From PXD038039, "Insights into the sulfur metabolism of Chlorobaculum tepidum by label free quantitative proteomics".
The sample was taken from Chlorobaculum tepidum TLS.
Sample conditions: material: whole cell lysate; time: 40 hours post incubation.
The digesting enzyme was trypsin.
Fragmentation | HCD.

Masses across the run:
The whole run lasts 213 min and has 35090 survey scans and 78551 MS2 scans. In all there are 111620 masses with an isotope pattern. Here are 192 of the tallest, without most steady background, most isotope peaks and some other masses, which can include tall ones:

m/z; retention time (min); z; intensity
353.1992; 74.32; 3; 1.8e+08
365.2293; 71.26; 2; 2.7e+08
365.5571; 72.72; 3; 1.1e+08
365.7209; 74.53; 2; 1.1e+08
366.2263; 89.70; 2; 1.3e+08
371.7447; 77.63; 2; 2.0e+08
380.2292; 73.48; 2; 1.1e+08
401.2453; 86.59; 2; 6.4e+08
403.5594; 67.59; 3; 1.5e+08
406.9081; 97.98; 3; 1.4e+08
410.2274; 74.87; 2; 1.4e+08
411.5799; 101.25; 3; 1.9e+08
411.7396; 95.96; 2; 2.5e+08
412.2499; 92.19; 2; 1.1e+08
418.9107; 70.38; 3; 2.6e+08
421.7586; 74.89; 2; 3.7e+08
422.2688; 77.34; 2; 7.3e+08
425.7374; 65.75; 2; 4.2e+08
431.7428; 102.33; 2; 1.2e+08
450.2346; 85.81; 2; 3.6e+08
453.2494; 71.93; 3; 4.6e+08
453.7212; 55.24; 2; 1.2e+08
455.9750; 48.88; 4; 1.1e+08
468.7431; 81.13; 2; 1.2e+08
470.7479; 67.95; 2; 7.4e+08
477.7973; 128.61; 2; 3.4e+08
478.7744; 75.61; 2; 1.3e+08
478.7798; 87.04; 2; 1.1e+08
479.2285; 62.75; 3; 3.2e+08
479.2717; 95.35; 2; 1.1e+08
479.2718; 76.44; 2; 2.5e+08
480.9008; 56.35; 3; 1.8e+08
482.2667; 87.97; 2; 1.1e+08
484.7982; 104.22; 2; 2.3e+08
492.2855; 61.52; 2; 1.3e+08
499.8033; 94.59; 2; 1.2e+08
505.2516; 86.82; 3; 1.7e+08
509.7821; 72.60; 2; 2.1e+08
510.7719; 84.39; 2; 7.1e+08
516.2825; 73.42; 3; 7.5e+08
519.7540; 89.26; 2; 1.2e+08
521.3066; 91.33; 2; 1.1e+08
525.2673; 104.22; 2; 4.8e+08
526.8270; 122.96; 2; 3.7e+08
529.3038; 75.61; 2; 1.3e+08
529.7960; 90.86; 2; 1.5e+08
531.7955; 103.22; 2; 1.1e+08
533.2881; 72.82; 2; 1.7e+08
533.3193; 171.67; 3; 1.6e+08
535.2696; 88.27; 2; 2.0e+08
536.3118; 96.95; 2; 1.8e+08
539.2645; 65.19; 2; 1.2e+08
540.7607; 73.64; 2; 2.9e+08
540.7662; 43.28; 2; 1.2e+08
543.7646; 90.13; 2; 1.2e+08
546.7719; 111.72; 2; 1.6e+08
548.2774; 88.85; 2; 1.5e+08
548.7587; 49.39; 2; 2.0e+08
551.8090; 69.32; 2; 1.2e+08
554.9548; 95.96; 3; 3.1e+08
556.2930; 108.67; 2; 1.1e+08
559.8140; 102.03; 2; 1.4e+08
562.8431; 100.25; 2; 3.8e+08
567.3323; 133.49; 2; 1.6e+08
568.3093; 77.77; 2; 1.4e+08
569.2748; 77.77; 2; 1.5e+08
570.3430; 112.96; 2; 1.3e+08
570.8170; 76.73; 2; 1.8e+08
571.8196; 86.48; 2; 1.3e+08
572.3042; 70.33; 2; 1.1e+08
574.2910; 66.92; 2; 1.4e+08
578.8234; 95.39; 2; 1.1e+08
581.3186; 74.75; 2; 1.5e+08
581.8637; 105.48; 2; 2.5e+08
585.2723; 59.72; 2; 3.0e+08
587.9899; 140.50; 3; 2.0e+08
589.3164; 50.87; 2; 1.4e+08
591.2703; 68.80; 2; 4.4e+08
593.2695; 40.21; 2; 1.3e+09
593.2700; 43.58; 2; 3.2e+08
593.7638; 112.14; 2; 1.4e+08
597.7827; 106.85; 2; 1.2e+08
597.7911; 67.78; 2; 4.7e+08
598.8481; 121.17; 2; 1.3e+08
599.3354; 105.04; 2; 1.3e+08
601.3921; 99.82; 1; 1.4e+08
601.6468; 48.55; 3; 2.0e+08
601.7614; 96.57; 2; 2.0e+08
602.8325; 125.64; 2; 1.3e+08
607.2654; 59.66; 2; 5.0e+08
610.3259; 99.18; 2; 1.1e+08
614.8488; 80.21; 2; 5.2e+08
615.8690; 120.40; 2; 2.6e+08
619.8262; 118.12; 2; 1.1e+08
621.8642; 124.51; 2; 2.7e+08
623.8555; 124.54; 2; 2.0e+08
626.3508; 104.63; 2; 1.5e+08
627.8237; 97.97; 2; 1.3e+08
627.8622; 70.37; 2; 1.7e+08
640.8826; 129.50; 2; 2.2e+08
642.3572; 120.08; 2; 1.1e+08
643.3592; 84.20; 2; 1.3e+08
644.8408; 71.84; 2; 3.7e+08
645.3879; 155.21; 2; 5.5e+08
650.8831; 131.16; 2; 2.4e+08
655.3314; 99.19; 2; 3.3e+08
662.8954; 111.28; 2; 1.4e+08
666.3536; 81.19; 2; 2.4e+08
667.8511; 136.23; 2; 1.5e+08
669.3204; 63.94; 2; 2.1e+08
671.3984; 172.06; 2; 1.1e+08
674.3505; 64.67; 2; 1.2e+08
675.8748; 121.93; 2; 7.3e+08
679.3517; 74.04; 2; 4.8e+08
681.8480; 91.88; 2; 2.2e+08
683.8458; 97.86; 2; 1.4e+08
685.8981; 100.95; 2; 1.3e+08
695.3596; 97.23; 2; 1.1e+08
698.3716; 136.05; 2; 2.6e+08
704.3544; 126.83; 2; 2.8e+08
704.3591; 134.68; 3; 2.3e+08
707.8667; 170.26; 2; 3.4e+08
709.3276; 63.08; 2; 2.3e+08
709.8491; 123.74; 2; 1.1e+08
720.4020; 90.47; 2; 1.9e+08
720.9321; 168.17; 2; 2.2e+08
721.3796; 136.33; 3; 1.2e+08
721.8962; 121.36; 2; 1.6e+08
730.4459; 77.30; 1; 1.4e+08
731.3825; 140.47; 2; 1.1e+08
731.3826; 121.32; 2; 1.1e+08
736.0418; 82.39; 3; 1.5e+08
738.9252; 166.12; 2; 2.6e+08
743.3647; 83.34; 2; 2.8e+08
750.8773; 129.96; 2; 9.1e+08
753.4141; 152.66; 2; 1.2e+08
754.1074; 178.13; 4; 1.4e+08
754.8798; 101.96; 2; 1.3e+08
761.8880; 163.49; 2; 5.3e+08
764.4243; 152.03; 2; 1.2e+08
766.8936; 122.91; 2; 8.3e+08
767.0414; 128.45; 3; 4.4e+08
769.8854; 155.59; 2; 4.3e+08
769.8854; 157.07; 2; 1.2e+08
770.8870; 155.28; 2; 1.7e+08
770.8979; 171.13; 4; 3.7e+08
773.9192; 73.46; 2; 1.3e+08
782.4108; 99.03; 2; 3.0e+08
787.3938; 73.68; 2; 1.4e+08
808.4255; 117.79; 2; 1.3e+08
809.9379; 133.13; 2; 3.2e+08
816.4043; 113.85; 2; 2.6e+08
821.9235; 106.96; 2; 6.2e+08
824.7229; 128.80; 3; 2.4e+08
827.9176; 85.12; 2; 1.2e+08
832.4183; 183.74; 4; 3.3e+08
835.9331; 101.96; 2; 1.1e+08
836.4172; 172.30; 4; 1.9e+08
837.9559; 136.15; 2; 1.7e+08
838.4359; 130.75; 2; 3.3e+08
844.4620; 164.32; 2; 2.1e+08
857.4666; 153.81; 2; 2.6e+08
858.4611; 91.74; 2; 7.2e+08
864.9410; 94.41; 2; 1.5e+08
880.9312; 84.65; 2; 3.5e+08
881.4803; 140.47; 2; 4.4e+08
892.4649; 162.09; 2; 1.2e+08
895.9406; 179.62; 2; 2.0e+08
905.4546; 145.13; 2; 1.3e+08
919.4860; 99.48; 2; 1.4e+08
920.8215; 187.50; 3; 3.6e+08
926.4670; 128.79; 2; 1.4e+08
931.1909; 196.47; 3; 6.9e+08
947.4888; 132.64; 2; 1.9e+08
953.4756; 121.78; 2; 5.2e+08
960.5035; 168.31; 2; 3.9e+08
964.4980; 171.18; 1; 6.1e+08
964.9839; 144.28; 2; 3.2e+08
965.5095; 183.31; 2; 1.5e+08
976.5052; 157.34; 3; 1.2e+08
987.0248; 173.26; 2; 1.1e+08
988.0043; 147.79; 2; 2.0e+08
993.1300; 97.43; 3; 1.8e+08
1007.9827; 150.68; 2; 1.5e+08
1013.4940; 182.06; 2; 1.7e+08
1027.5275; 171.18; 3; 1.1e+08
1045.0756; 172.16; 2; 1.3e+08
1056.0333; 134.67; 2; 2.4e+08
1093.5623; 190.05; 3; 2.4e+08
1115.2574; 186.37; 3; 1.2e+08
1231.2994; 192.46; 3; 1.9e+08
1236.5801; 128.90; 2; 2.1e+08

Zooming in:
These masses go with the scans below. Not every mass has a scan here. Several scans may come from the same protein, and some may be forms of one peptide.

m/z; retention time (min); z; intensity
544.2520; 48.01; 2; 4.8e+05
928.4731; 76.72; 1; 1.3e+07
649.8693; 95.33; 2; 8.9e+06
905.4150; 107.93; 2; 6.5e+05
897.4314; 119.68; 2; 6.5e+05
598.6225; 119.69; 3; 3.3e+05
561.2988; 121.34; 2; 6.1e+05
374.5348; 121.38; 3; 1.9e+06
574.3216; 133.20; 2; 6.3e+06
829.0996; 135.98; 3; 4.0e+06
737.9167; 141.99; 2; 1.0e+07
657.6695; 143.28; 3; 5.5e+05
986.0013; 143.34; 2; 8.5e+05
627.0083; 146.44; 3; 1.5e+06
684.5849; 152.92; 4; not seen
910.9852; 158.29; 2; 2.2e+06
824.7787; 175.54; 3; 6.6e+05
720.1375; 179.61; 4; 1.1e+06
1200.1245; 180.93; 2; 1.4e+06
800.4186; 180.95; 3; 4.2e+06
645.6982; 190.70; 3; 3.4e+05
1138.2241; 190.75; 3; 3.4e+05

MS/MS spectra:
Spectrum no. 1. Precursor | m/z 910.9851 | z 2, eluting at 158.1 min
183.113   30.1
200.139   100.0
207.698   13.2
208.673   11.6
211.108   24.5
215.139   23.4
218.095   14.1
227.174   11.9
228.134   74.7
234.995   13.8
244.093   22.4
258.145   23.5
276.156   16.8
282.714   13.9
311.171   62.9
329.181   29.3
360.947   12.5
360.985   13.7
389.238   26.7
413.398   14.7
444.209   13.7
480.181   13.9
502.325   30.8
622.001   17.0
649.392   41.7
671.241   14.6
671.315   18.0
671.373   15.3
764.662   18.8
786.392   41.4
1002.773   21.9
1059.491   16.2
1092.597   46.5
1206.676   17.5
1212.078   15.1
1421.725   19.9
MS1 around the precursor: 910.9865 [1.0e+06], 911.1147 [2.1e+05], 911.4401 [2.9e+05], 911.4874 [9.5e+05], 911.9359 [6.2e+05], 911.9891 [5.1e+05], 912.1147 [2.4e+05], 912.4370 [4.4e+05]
Candidate peptides:
1. NLTASEITDQVFLLEK | very strong
Protein: Probable dual-specificity RNA methyltransferase RlmN (rlmN, Q8KD71)
Ions assigned: 200.139 (a2+), 211.108 (b2-NH3+), 215.139 (int LT), 227.174 (int LL), 228.134 (b2+), 244.093 (int DQ), 258.145 (y2-H2O+), 276.156 (y2+), 311.171 (b3-H2O+), 329.181 (b3+), 389.238 (y3+), 444.209 (int TDQV), 502.325 (y4+), 649.392 (y5+), 1092.597 (y9+), 1421.725 (y12+)

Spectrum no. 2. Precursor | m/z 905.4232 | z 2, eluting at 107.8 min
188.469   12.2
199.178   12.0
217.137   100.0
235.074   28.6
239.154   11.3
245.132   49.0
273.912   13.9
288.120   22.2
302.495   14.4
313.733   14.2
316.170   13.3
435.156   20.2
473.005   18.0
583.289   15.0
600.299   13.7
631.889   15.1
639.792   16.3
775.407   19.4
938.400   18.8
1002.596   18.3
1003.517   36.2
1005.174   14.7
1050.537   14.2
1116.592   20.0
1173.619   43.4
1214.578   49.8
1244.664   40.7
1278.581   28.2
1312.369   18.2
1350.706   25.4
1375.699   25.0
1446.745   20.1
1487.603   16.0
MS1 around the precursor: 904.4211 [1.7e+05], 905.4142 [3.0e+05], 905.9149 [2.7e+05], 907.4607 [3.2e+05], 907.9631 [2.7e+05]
Candidate peptides:
1. M[Oxidation]SEAMAGLVETSNNLAR | very strong
Protein: Cytosol non-specific dipeptidase (pepD, Q8KDJ2)
Ions assigned: 235.074 (b2+), 288.120 (int SEA), 435.156 (b4+), 775.407 (y7+), 1003.517 (y9+), 1116.592 (y10+), 1173.619 (y11+), 1244.664 (y12+), 1375.699 (y13+), 1446.745 (y14+)

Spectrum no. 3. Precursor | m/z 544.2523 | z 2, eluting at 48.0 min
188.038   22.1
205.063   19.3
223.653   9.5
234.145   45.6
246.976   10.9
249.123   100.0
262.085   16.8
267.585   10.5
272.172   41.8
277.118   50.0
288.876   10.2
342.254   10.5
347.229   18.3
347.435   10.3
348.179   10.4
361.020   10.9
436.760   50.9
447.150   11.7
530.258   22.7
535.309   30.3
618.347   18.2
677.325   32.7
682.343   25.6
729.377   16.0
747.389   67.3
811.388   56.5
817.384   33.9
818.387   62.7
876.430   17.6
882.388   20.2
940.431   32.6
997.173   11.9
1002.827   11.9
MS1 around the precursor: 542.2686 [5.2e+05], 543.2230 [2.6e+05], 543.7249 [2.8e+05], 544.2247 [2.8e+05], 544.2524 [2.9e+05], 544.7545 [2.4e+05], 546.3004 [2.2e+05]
Candidate peptides:
1. FEEM[Oxidation]STLSK | very strong
Protein: Probable dual-specificity RNA methyltransferase RlmN (rlmN, Q8KD71)
Ions assigned: 234.145 (y2+), 249.123 (a2+), 277.118 (b2+), 347.229 (y3+), 535.309 (y5+), 618.347 (y6-CH4SO+), 682.343 (y6+), 747.389 (y7-CH4SO+), 811.388 (y7+), 876.430 (y8-CH4SO+), 940.431 (y8+)

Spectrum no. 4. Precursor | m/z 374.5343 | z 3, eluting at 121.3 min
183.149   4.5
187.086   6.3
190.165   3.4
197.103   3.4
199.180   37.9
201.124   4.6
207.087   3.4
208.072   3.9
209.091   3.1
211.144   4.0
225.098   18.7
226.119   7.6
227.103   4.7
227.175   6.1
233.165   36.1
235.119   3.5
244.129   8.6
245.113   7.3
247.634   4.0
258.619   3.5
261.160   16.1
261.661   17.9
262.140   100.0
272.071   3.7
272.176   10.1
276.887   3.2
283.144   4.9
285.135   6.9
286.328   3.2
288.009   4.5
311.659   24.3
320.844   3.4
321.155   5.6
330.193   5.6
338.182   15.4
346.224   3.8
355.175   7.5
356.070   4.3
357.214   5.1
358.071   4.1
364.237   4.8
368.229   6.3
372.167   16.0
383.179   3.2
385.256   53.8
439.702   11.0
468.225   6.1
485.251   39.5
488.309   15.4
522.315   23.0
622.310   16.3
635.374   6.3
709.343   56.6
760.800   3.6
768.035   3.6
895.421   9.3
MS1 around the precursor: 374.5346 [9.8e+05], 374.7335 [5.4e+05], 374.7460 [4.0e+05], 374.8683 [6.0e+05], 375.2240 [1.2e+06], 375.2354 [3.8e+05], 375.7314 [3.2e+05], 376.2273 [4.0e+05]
Candidate peptides:
1. ILWSHFYR | very strong
Protein: Cytosol non-specific dipeptidase (pepD, Q8KDJ2)
Ions assigned: 197.103 (int SH-CO), 199.180 (a2+), 207.087 (int SH-H2O), 225.098 (int SH), 227.175 (b2+), 285.135 (int HF), 311.659 (y4++), 321.155 (y2-NH3+), 338.182 (y2+), 355.175 (y5++), 372.167 (int SHF), 385.256 (a3+), 439.702 (y6-NH3++), 468.225 (y3-NH3+), 485.251 (y3+), 622.310 (y4+), 709.343 (y5+), 895.421 (y6+)

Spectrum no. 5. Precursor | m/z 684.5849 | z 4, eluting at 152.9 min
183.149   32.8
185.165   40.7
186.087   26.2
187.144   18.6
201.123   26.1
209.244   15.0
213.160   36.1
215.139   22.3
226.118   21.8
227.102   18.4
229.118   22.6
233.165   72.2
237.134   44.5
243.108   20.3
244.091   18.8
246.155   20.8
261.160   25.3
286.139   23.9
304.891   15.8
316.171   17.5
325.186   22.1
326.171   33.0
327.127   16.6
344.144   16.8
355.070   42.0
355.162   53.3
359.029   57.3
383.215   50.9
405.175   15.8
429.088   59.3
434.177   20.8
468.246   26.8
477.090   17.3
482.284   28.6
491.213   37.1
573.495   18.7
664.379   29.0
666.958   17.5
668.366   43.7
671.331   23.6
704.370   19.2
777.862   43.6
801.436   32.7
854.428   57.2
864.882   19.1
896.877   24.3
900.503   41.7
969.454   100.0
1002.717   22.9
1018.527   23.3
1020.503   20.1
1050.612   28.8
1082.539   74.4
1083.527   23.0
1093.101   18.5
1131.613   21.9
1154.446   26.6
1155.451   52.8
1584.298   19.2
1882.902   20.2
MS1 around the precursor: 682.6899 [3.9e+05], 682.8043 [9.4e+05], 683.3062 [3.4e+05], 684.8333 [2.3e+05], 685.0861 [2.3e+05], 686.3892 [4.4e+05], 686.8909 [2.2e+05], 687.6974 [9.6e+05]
Candidate peptides:
1. NAGTAHDFTKDPIDAVIDGEWVHAR | strong
Protein: Cytosol non-specific dipeptidase (pepD, Q8KDJ2)
Ions assigned: 186.087 (b2+), 243.108 (b3+), 246.155 (y2+), 286.139 (int DAV), 326.171 (y5-NH3++), 327.127 (b4-NH3+), 383.215 (y3+), 482.284 (y4+), 668.366 (y5+), 777.862 (b15++), 854.428 (y7+), 969.454 (y8+), 1082.539 (y9+), 1083.527 (y19-H2O++)

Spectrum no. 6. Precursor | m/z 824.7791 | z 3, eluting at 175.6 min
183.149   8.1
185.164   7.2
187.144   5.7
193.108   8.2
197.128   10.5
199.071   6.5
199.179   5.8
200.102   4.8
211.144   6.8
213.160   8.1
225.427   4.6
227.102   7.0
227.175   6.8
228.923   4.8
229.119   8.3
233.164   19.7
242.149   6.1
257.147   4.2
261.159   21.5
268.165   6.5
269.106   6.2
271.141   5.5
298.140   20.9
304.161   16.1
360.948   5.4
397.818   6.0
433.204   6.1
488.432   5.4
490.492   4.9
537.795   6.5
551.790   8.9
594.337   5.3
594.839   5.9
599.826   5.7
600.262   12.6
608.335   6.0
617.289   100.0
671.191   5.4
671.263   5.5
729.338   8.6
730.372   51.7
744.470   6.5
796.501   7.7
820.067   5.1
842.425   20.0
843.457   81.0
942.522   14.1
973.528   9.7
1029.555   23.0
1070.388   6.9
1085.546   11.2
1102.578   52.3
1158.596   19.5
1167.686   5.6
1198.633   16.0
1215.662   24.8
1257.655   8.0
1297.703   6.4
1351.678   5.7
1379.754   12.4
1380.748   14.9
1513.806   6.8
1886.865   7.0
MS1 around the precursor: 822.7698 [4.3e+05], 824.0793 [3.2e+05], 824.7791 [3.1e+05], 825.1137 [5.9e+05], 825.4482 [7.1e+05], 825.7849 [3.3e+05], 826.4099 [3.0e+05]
Candidate peptides:
1. FLIKLEDNELVESVLIPSEER | very strong
Protein: Probable dual-specificity RNA methyltransferase RlmN (rlmN, Q8KD71)
Ions assigned: 183.149 (int IP-CO), 185.164 (int LV-CO), 199.179 (int LI-CO), 211.144 (int IP), 213.160 (int LV), 227.175 (int LI), 229.119 (int VE), 233.164 (a2+), 261.159 (b2+), 304.161 (y2+), 433.204 (y3+), 551.790 (b9++), 599.826 (b10-NH3++), 600.262 (y5-NH3+), 608.335 (b10++), 617.289 (y5+), 730.372 (y6+), 744.470 (b6+), 843.457 (y7+), 942.522 (y8+), 973.528 (b8+), 1029.555 (y9+), 1085.546 (b9-NH3+), 1102.578 (b9+), 1158.596 (y10+), 1198.633 (b10-NH3+), 1215.662 (b10+), 1297.703 (b11-NH3+)

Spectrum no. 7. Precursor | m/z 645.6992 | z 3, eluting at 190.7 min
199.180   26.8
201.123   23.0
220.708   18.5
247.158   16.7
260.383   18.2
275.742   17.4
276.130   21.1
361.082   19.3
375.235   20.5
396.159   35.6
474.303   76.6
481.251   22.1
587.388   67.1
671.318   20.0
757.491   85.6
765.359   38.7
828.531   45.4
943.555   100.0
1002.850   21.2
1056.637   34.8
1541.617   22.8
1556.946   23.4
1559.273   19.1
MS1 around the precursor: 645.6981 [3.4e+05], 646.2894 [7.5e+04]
Candidate peptides:
1. TM[Oxidation]FIQQLLDAGLLVTVR as its M+1 isotope | very strong
Protein: Probable dual-specificity RNA methyltransferase RlmN (rlmN, Q8KD71)
Ions assigned: 201.123 (int VT), 375.235 (y3+), 396.159 (b3+), 474.303 (y4+), 587.388 (y5+), 757.491 (y7+), 765.359 (b6+), 828.531 (y8+), 943.555 (y9+), 1056.637 (y10+)

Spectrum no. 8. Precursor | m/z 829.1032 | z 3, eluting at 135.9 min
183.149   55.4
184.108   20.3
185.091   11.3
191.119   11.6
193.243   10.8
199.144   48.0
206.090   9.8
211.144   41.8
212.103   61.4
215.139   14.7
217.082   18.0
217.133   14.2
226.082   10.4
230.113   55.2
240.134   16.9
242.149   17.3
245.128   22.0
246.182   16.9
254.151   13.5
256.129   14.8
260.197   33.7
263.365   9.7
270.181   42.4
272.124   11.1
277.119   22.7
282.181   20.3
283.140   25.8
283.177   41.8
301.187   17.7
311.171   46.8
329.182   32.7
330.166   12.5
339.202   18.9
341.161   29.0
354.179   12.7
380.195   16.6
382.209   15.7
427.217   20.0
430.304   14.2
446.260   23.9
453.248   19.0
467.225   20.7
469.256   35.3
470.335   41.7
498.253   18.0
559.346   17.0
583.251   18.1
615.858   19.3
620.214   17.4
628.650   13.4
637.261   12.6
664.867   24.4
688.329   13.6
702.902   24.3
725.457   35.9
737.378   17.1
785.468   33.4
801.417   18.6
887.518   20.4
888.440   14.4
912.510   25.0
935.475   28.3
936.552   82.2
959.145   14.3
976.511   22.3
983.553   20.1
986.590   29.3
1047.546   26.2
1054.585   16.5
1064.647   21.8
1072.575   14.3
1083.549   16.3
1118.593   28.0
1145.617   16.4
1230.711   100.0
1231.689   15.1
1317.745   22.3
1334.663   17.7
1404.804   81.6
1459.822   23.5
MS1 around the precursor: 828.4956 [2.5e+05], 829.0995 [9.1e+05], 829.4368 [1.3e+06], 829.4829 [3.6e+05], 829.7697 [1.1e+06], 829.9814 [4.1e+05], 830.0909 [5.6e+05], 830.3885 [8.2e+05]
Candidate peptides:
1. AGTVAAFENGYPGWKPNPASPILK | strong
Protein: Cytosol non-specific dipeptidase (pepD, Q8KDJ2)
Ions assigned: 212.103 (b3-H2O+), 230.113 (b3+), 242.149 (int VAA), 256.129 (int PAS), 260.197 (y2+), 270.181 (y5-H2O++), 283.140 (int NPA), 301.187 (a4+), 311.171 (b4-H2O+), 329.182 (b4+), 341.161 (int PGW), 380.195 (int PNPA), 382.209 (b5-H2O+), 453.248 (b6-H2O+), 467.225 (int PNPAS), 469.256 (int PGWK), 470.335 (y4+), 702.902 (y13++), 725.457 (y7+), 936.552 (y9+), 1064.647 (y10+), 1404.804 (y13+)
Probable co-eluting peptide: TDLPLAAGM[Oxidation]NVIAEVK, charge 2, m/z 829.44; its peaks: 217.082 (b2+), 246.182 (y2+), 330.166 (b3+), 427.217 (b4+), 446.260 (y4+), 559.346 (y5+), 976.511 (y9+), 1047.546 (y10+), 1118.593 (y11+)

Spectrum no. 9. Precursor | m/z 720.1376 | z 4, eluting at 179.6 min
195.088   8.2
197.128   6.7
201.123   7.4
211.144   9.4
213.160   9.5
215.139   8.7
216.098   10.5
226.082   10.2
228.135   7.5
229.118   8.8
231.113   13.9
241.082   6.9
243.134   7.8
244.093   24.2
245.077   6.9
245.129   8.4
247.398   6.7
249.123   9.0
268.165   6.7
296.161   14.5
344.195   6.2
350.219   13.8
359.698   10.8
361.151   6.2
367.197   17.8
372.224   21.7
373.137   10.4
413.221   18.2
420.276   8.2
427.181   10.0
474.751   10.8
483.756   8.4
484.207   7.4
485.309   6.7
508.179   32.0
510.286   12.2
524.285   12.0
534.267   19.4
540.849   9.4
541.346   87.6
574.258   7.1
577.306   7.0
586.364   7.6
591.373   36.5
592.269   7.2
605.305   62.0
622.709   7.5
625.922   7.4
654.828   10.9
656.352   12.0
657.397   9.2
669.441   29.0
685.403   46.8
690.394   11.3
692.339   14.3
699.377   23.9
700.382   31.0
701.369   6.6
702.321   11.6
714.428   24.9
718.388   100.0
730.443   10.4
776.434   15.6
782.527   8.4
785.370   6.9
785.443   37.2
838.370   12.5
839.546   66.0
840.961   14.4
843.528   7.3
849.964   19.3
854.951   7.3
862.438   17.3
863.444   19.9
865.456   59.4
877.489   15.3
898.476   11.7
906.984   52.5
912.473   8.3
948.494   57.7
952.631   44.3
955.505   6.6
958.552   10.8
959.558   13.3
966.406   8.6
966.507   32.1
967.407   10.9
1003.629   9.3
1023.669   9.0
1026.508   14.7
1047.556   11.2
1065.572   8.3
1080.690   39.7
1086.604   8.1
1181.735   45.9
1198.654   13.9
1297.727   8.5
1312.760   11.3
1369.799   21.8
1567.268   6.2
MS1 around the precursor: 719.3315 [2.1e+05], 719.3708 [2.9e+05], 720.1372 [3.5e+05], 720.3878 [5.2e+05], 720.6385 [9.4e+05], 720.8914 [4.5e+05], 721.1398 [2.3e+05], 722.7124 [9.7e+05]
Candidate peptides:
1. HGPLEALFTVNEEAGMTGALGLKPGVLR | very strong
Protein: Cytosol non-specific dipeptidase (pepD, Q8KDJ2)
Ions assigned: 195.088 (b2+), 201.123 (int TV), 211.144 (int PL), 213.160 (int VL), 215.139 (int LE-CO), 216.098 (int NE-CO), 226.082 (int NE-H2O), 231.113 (int FT-H2O), 243.134 (int LE), 244.093 (int NE), 249.123 (int FT), 268.165 (int GPL), 359.698 (b7++), 361.151 (int AGMT), 373.137 (int NEE), 420.276 (y8++), 474.751 (b9-H2O++), 483.756 (b9++), 524.285 (b10-H2O++), 534.267 (b5+), 540.849 (y11++), 541.346 (y5+), 577.306 (a6+), 591.373 (y12++), 605.305 (b6+), 654.828 (b12++), 669.441 (y6+), 685.403 (y14++), 690.394 (a7+), 700.382 (b7-H2O+), 718.388 (b7+), 776.434 (y16-H2O++), 782.527 (y7+), 785.443 (y16++), 839.546 (y8+), 840.961 (y17-H2O++), 849.964 (y17++), 865.456 (b8+), 898.476 (y18-NH3++), 906.984 (y18++), 948.494 (b9-H2O+), 952.631 (y9+), 966.507 (b9+), 1023.669 (y10+), 1047.556 (b10-H2O+), 1065.572 (b10+), 1080.690 (y11+), 1181.735 (y12+), 1369.799 (y14+)

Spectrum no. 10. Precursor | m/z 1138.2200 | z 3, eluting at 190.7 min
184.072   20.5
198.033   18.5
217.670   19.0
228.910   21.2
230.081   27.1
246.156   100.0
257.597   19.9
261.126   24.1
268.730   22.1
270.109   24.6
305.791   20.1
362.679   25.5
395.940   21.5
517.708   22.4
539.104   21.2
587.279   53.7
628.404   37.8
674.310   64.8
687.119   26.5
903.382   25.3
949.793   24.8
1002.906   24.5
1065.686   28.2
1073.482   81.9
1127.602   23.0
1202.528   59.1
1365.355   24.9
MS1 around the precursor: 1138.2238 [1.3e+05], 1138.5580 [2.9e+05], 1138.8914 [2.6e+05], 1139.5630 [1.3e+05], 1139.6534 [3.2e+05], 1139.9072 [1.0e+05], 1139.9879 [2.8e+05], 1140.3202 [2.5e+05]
Candidate peptides:
1. AINSYNSVTSQPVTLVYM[Oxidation]LLEGINDSPEDAR | weak
Protein: Probable dual-specificity RNA methyltransferase RlmN (rlmN, Q8KD71), if the peptide is right
Ions assigned: 246.156 (y2+), 261.126 (int M[Oxidation]L), 587.279 (y5+), 674.310 (y6+), 903.382 (y8+), 1073.482 (y10+), 1202.528 (y11+)

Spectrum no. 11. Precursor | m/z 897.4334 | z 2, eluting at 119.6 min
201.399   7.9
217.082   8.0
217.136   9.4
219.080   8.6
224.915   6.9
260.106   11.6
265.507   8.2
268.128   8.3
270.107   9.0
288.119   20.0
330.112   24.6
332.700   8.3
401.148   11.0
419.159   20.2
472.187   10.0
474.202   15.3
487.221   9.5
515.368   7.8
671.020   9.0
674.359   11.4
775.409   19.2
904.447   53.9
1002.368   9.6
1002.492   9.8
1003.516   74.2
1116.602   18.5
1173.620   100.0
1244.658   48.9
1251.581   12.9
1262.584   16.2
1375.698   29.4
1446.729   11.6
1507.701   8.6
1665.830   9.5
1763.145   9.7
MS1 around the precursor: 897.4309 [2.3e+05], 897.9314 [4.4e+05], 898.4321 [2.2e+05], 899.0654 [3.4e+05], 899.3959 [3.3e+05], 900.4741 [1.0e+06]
Relative to scan 2, this peptide measures about 15.98 Da lighter. Recurring here: scan 2's y7+, y9+, y10+, y11+, y12+, y13+ and y14+.
Candidate peptides:
1. MSEAMAGLVETSNNLAR | very strong
Protein: Cytosol non-specific dipeptidase (pepD, Q8KDJ2)
Ions assigned: 217.082 (int SE), 219.080 (b2+), 260.106 (int MAG), 270.107 (int SEA-H2O), 288.119 (int SEA), 330.112 (b3-H2O+), 401.148 (b4-H2O+), 419.159 (b4+), 674.359 (y6+), 775.409 (y7+), 904.447 (y8+), 1003.516 (y9+), 1116.602 (y10+), 1173.620 (y11+), 1244.658 (y12+), 1375.698 (y13+), 1446.729 (y14+)

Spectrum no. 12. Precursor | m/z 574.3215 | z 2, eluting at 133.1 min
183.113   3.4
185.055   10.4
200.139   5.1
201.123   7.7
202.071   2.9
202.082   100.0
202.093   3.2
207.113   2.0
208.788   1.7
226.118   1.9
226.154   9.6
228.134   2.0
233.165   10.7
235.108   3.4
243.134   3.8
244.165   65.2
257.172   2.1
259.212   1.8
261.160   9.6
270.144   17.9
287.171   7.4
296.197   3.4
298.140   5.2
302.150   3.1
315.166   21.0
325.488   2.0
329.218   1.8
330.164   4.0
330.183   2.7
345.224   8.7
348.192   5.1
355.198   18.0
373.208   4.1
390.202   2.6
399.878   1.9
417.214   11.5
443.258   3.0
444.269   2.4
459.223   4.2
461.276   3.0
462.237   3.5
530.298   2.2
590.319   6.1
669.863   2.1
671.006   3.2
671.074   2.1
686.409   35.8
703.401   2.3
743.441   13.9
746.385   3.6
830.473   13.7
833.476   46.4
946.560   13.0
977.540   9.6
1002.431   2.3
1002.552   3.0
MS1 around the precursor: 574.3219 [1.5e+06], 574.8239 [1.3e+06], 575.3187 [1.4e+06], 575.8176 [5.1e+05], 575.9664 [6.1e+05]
Candidate peptides:
1. SNIFLSLEPK | very strong
Protein: Cytosol non-specific dipeptidase (pepD, Q8KDJ2)
Ions assigned: 183.113 (int LS-H2O), 185.055 (b2-NH3+), 200.139 (int NI-CO), 201.123 (int LS), 202.082 (b2+), 226.154 (y2-H2O+), 228.134 (int NI), 233.165 (int IF-CO), 243.134 (int LE), 244.165 (y2+), 261.160 (int IF), 298.140 (b3-NH3+), 315.166 (b3+), 330.164 (int SLE), 330.183 (int FLS-H2O), 348.192 (int FLS), 355.198 (y3-H2O+), 373.208 (y3+), 461.276 (int IFLS), 462.237 (b4+), 686.409 (y6+), 833.476 (y7+), 946.560 (y8+)

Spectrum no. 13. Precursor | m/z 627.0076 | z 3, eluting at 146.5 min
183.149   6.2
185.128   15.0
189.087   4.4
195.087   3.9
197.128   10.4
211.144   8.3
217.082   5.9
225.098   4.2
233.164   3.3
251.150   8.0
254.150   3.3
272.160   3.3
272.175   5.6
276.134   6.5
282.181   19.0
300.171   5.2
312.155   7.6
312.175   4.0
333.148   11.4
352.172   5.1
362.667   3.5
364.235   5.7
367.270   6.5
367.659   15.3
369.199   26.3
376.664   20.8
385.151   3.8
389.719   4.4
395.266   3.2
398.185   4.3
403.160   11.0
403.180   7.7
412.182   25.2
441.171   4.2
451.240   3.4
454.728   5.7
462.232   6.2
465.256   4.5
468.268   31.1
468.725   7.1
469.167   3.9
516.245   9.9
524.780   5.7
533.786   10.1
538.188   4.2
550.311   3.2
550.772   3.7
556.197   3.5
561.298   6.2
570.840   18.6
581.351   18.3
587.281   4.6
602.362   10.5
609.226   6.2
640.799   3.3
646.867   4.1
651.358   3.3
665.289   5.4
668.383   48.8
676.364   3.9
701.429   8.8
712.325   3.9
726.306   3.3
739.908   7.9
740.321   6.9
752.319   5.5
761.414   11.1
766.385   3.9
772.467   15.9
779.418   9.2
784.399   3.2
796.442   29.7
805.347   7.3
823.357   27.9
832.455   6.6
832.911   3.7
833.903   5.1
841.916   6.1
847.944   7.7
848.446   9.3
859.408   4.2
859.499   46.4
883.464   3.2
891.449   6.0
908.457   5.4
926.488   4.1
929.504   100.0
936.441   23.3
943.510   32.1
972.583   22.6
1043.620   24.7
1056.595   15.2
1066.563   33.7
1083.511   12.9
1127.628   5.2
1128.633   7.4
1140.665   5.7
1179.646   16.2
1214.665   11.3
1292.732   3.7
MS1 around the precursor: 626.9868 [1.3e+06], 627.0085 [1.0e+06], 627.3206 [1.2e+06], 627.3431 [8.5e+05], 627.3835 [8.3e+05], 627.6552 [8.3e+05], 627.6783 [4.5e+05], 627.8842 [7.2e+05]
Candidate peptides:
1. LASEWIIHPASLVGTER | very strong
Protein: Probable dual-specificity RNA methyltransferase RlmN (rlmN, Q8KD71)
Ions assigned: 185.128 (b2+), 254.150 (b3-H2O+), 272.160 (b3+), 364.235 (int IIH), 385.151 (int SEW-H2O), 403.160 (int SEW), 462.232 (y4+), 465.256 (y9++), 516.245 (int SEWI), 524.780 (y10-H2O++), 533.786 (y10++), 550.311 (int WIIH), 561.298 (y5+), 587.281 (b5+), 646.867 (y12++), 739.908 (y13++), 761.414 (y7+), 779.418 (b15-H2O++), 832.455 (y8+), 847.944 (y15++), 848.446 (y15++ 13C), 883.464 (y16++), 929.504 (y9+), 1066.563 (y10+), 1179.646 (y11+), 1292.732 (y12+)
Probable co-eluting peptide: LPALSAVSQVLR, charge 2, m/z 627.38; its peaks: 211.144 (b2+), 282.181 (b3+), 395.266 (b4+), 602.362 (y5+), 701.429 (y6+), 772.467 (y7+), 859.499 (y8+), 972.583 (y9+), 1043.620 (y10+), 1140.665 (y11+)

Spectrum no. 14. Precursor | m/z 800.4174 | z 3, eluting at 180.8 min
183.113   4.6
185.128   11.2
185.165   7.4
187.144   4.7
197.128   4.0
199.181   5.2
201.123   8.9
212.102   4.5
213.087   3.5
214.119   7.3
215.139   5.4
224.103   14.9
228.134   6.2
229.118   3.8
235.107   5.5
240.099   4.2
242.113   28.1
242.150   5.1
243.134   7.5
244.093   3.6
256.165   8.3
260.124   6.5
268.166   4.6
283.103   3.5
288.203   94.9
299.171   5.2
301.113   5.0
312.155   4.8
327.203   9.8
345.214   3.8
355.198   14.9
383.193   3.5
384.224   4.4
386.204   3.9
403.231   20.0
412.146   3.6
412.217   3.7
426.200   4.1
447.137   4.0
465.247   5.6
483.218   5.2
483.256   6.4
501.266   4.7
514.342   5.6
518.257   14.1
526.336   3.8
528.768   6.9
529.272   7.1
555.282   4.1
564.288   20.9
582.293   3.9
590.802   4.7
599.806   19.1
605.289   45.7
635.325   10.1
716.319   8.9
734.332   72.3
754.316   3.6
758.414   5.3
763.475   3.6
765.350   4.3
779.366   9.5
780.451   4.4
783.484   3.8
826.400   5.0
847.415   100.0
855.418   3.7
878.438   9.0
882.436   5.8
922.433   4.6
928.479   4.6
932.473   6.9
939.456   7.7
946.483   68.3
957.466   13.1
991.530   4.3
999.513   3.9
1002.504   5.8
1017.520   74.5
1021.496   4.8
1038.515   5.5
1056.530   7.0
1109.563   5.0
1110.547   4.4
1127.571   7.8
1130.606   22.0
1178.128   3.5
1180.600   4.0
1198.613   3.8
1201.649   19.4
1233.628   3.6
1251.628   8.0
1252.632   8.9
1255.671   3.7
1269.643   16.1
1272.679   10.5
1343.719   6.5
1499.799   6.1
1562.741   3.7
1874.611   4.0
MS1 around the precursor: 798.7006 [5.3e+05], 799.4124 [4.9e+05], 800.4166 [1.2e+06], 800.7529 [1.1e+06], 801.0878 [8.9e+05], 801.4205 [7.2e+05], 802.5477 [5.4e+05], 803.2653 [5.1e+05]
Candidate peptides:
1. GTTLGADNGIGVAAALAVLESDDLR | very strong
Protein: Cytosol non-specific dipeptidase (pepD, Q8KDJ2)
Ions assigned: 185.128 (int AL), 187.144 (int TL-CO), 197.128 (int TL-H2O), 201.123 (int DL-CO), 214.119 (int AAA), 215.139 (int TL), 228.134 (int GIG), 229.118 (int DL), 242.113 (b3-H2O+), 242.150 (int LGA), 243.134 (int LE), 244.093 (int GAD), 256.165 (int AAL), 260.124 (b3+), 288.203 (y2+), 299.171 (int GVAA), 301.113 (int ADN), 327.203 (int GIGV), 355.198 (b4-H2O+), 386.204 (y3-NH3+), 403.231 (y3+), 412.217 (b5-H2O+), 447.137 (int ESDD), 483.256 (b6-H2O+), 501.266 (b6+), 518.257 (y4+), 605.289 (y5+), 716.319 (y6-H2O+), 734.332 (y6+), 847.415 (y7+), 882.436 (b10-H2O+), 928.479 (y8-H2O+), 939.456 (b11-H2O+), 946.483 (y8+), 957.466 (b11+), 999.513 (y9-H2O+), 1017.520 (y9+), 1038.515 (b12-H2O+), 1056.530 (b12+), 1109.563 (b13-H2O+), 1110.547 (b13-NH3+), 1127.571 (b13+), 1130.606 (y10+), 1180.600 (b14-H2O+), 1198.613 (b14+), 1201.649 (y11+), 1251.628 (b15-H2O+), 1252.632 (b15-H2O+ 13C), 1269.643 (b15+), 1272.679 (y12+), 1343.719 (y13+), 1499.799 (y15+)

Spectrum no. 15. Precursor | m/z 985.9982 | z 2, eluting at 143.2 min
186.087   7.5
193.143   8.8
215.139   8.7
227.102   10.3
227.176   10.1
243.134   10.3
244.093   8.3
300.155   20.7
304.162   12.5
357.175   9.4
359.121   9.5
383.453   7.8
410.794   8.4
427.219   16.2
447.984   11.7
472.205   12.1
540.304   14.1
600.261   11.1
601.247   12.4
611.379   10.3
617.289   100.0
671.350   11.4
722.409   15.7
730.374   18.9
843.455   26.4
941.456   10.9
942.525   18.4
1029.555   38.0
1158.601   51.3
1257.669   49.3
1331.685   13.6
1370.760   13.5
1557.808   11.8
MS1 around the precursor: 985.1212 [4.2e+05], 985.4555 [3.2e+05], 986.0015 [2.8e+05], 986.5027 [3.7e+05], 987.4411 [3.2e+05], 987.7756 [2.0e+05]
Compared with scan 6, the neutral mass is about 501.33 Da lighter. Shared peaks include that scan's y2+, y5+, y6+, y7+, y8+, y9+ and y10+. Moved by the same mass: that scan's b6+ to 243.134 (b2+ here), b8+ to 472.205 (b4+ here), b9+ to 601.247 (b5+ here).
Candidate peptides:
1. LEDNELVESVLIPSEER | very strong
Protein: Probable dual-specificity RNA methyltransferase RlmN (rlmN, Q8KD71)
Ions assigned: 215.139 (a2+), 227.176 (int LI), 243.134 (b2+), 244.093 (int NE), 304.162 (y2+), 357.175 (int NEL), 359.121 (int EDN), 427.219 (int IPSE), 472.205 (b4+), 600.261 (y5-NH3+), 601.247 (b5+), 617.289 (y5+), 730.374 (y6+), 843.455 (y7+), 942.525 (y8+), 1029.555 (y9+), 1158.601 (y10+), 1257.669 (y11+), 1370.760 (y12+)

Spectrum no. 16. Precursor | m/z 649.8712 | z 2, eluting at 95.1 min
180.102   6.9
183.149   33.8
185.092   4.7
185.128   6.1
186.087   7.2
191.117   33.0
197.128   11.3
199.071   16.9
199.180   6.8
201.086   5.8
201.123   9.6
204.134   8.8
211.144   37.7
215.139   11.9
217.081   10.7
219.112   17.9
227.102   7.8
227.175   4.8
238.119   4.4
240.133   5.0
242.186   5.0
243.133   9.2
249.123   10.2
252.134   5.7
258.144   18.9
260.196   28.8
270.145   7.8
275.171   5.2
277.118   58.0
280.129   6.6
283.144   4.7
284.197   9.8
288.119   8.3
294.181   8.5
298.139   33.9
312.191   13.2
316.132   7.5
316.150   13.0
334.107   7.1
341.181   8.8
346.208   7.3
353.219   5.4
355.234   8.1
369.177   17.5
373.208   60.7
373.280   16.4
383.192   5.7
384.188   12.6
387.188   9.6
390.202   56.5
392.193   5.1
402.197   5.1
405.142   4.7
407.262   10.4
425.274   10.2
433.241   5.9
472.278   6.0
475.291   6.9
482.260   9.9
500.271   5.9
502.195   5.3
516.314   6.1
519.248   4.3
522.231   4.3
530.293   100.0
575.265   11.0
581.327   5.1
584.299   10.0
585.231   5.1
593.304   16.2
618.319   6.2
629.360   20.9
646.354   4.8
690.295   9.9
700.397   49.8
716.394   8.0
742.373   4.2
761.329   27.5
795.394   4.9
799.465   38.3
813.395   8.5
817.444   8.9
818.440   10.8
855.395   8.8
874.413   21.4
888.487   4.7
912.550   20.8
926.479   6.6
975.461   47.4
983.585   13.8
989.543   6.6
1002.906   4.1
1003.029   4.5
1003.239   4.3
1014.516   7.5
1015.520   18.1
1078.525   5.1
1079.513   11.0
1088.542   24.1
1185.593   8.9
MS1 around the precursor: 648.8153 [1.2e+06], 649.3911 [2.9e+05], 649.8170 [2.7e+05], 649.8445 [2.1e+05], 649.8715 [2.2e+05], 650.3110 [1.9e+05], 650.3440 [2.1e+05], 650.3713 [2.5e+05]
Candidate peptides:
1. ESVALVAVPSAQK | very strong
Protein: Cytosol non-specific dipeptidase (pepD, Q8KDJ2)
Ions assigned: 199.071 (b2-H2O+), 217.081 (b2+), 258.144 (y2-NH3+), 275.171 (y2+), 284.197 (int VAL), 298.139 (b3-H2O+), 316.150 (b3+), 346.208 (y3+), 355.234 (int ALVA), 369.177 (b4-H2O+), 384.188 (int PSAQ), 387.188 (b4+), 433.241 (y4+), 472.278 (a5+), 482.260 (b5-H2O+), 500.271 (b5+), 530.293 (y5+), 581.327 (b6-H2O+), 629.360 (y6+), 700.397 (y7+), 799.465 (y8+), 912.550 (y9+), 983.585 (y10+)

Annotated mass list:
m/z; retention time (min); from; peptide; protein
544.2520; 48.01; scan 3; FEEM[Oxidation]STLSK; rlmN
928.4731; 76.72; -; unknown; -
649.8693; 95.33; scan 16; ESVALVAVPSAQK; pepD
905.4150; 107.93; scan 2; M[Oxidation]SEAMAGLVETSNNLAR; pepD
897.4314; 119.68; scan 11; MSEAMAGLVETSNNLAR; pepD
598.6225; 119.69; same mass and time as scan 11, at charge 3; MSEAMAGLVETSNNLAR; pepD
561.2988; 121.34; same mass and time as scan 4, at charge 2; ILWSHFYR; pepD
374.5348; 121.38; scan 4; ILWSHFYR; pepD
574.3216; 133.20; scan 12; SNIFLSLEPK; pepD
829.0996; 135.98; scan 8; AGTVAAFENGYPGWKPNPASPILK; pepD
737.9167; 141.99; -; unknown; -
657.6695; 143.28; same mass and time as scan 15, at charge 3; LEDNELVESVLIPSEER; rlmN
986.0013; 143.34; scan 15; LEDNELVESVLIPSEER; rlmN
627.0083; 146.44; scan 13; LASEWIIHPASLVGTER; rlmN
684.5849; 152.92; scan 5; NAGTAHDFTKDPIDAVIDGEWVHAR; pepD
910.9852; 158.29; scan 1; NLTASEITDQVFLLEK; rlmN
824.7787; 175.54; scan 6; FLIKLEDNELVESVLIPSEER; rlmN
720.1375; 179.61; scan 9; HGPLEALFTVNEEAGMTGALGLKPGVLR; pepD
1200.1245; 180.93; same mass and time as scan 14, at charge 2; GTTLGADNGIGVAAALAVLESDDLR; pepD
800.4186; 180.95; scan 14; GTTLGADNGIGVAAALAVLESDDLR; pepD
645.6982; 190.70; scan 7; TM[Oxidation]FIQQLLDAGLLVTVR as its M+1 isotope; rlmN
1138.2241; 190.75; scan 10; AINSYNSVTSQPVTLVYM[Oxidation]LLEGINDSPEDAR (uncertain); rlmN, if the peptide is right

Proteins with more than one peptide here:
- Scans 1, 3, 6, 7, 13 and 15: 6 peptides of Probable dual-specificity RNA methyltransferase RlmN (rlmN, Q8KD71). These scans cover residues 62-70, 76-92, 108-128, 156-171 and 338-354 of its 374 residues. Scan 10 may belong here too.
- Scans 2, 4, 5, 8, 9, 11, 12, 14 and 16: 8 peptides of Cytosol non-specific dipeptidase (pepD, Q8KDJ2). These scans cover residues 2-19, 85-162, 262-274, 335-351 and 387-410 of its 486 residues.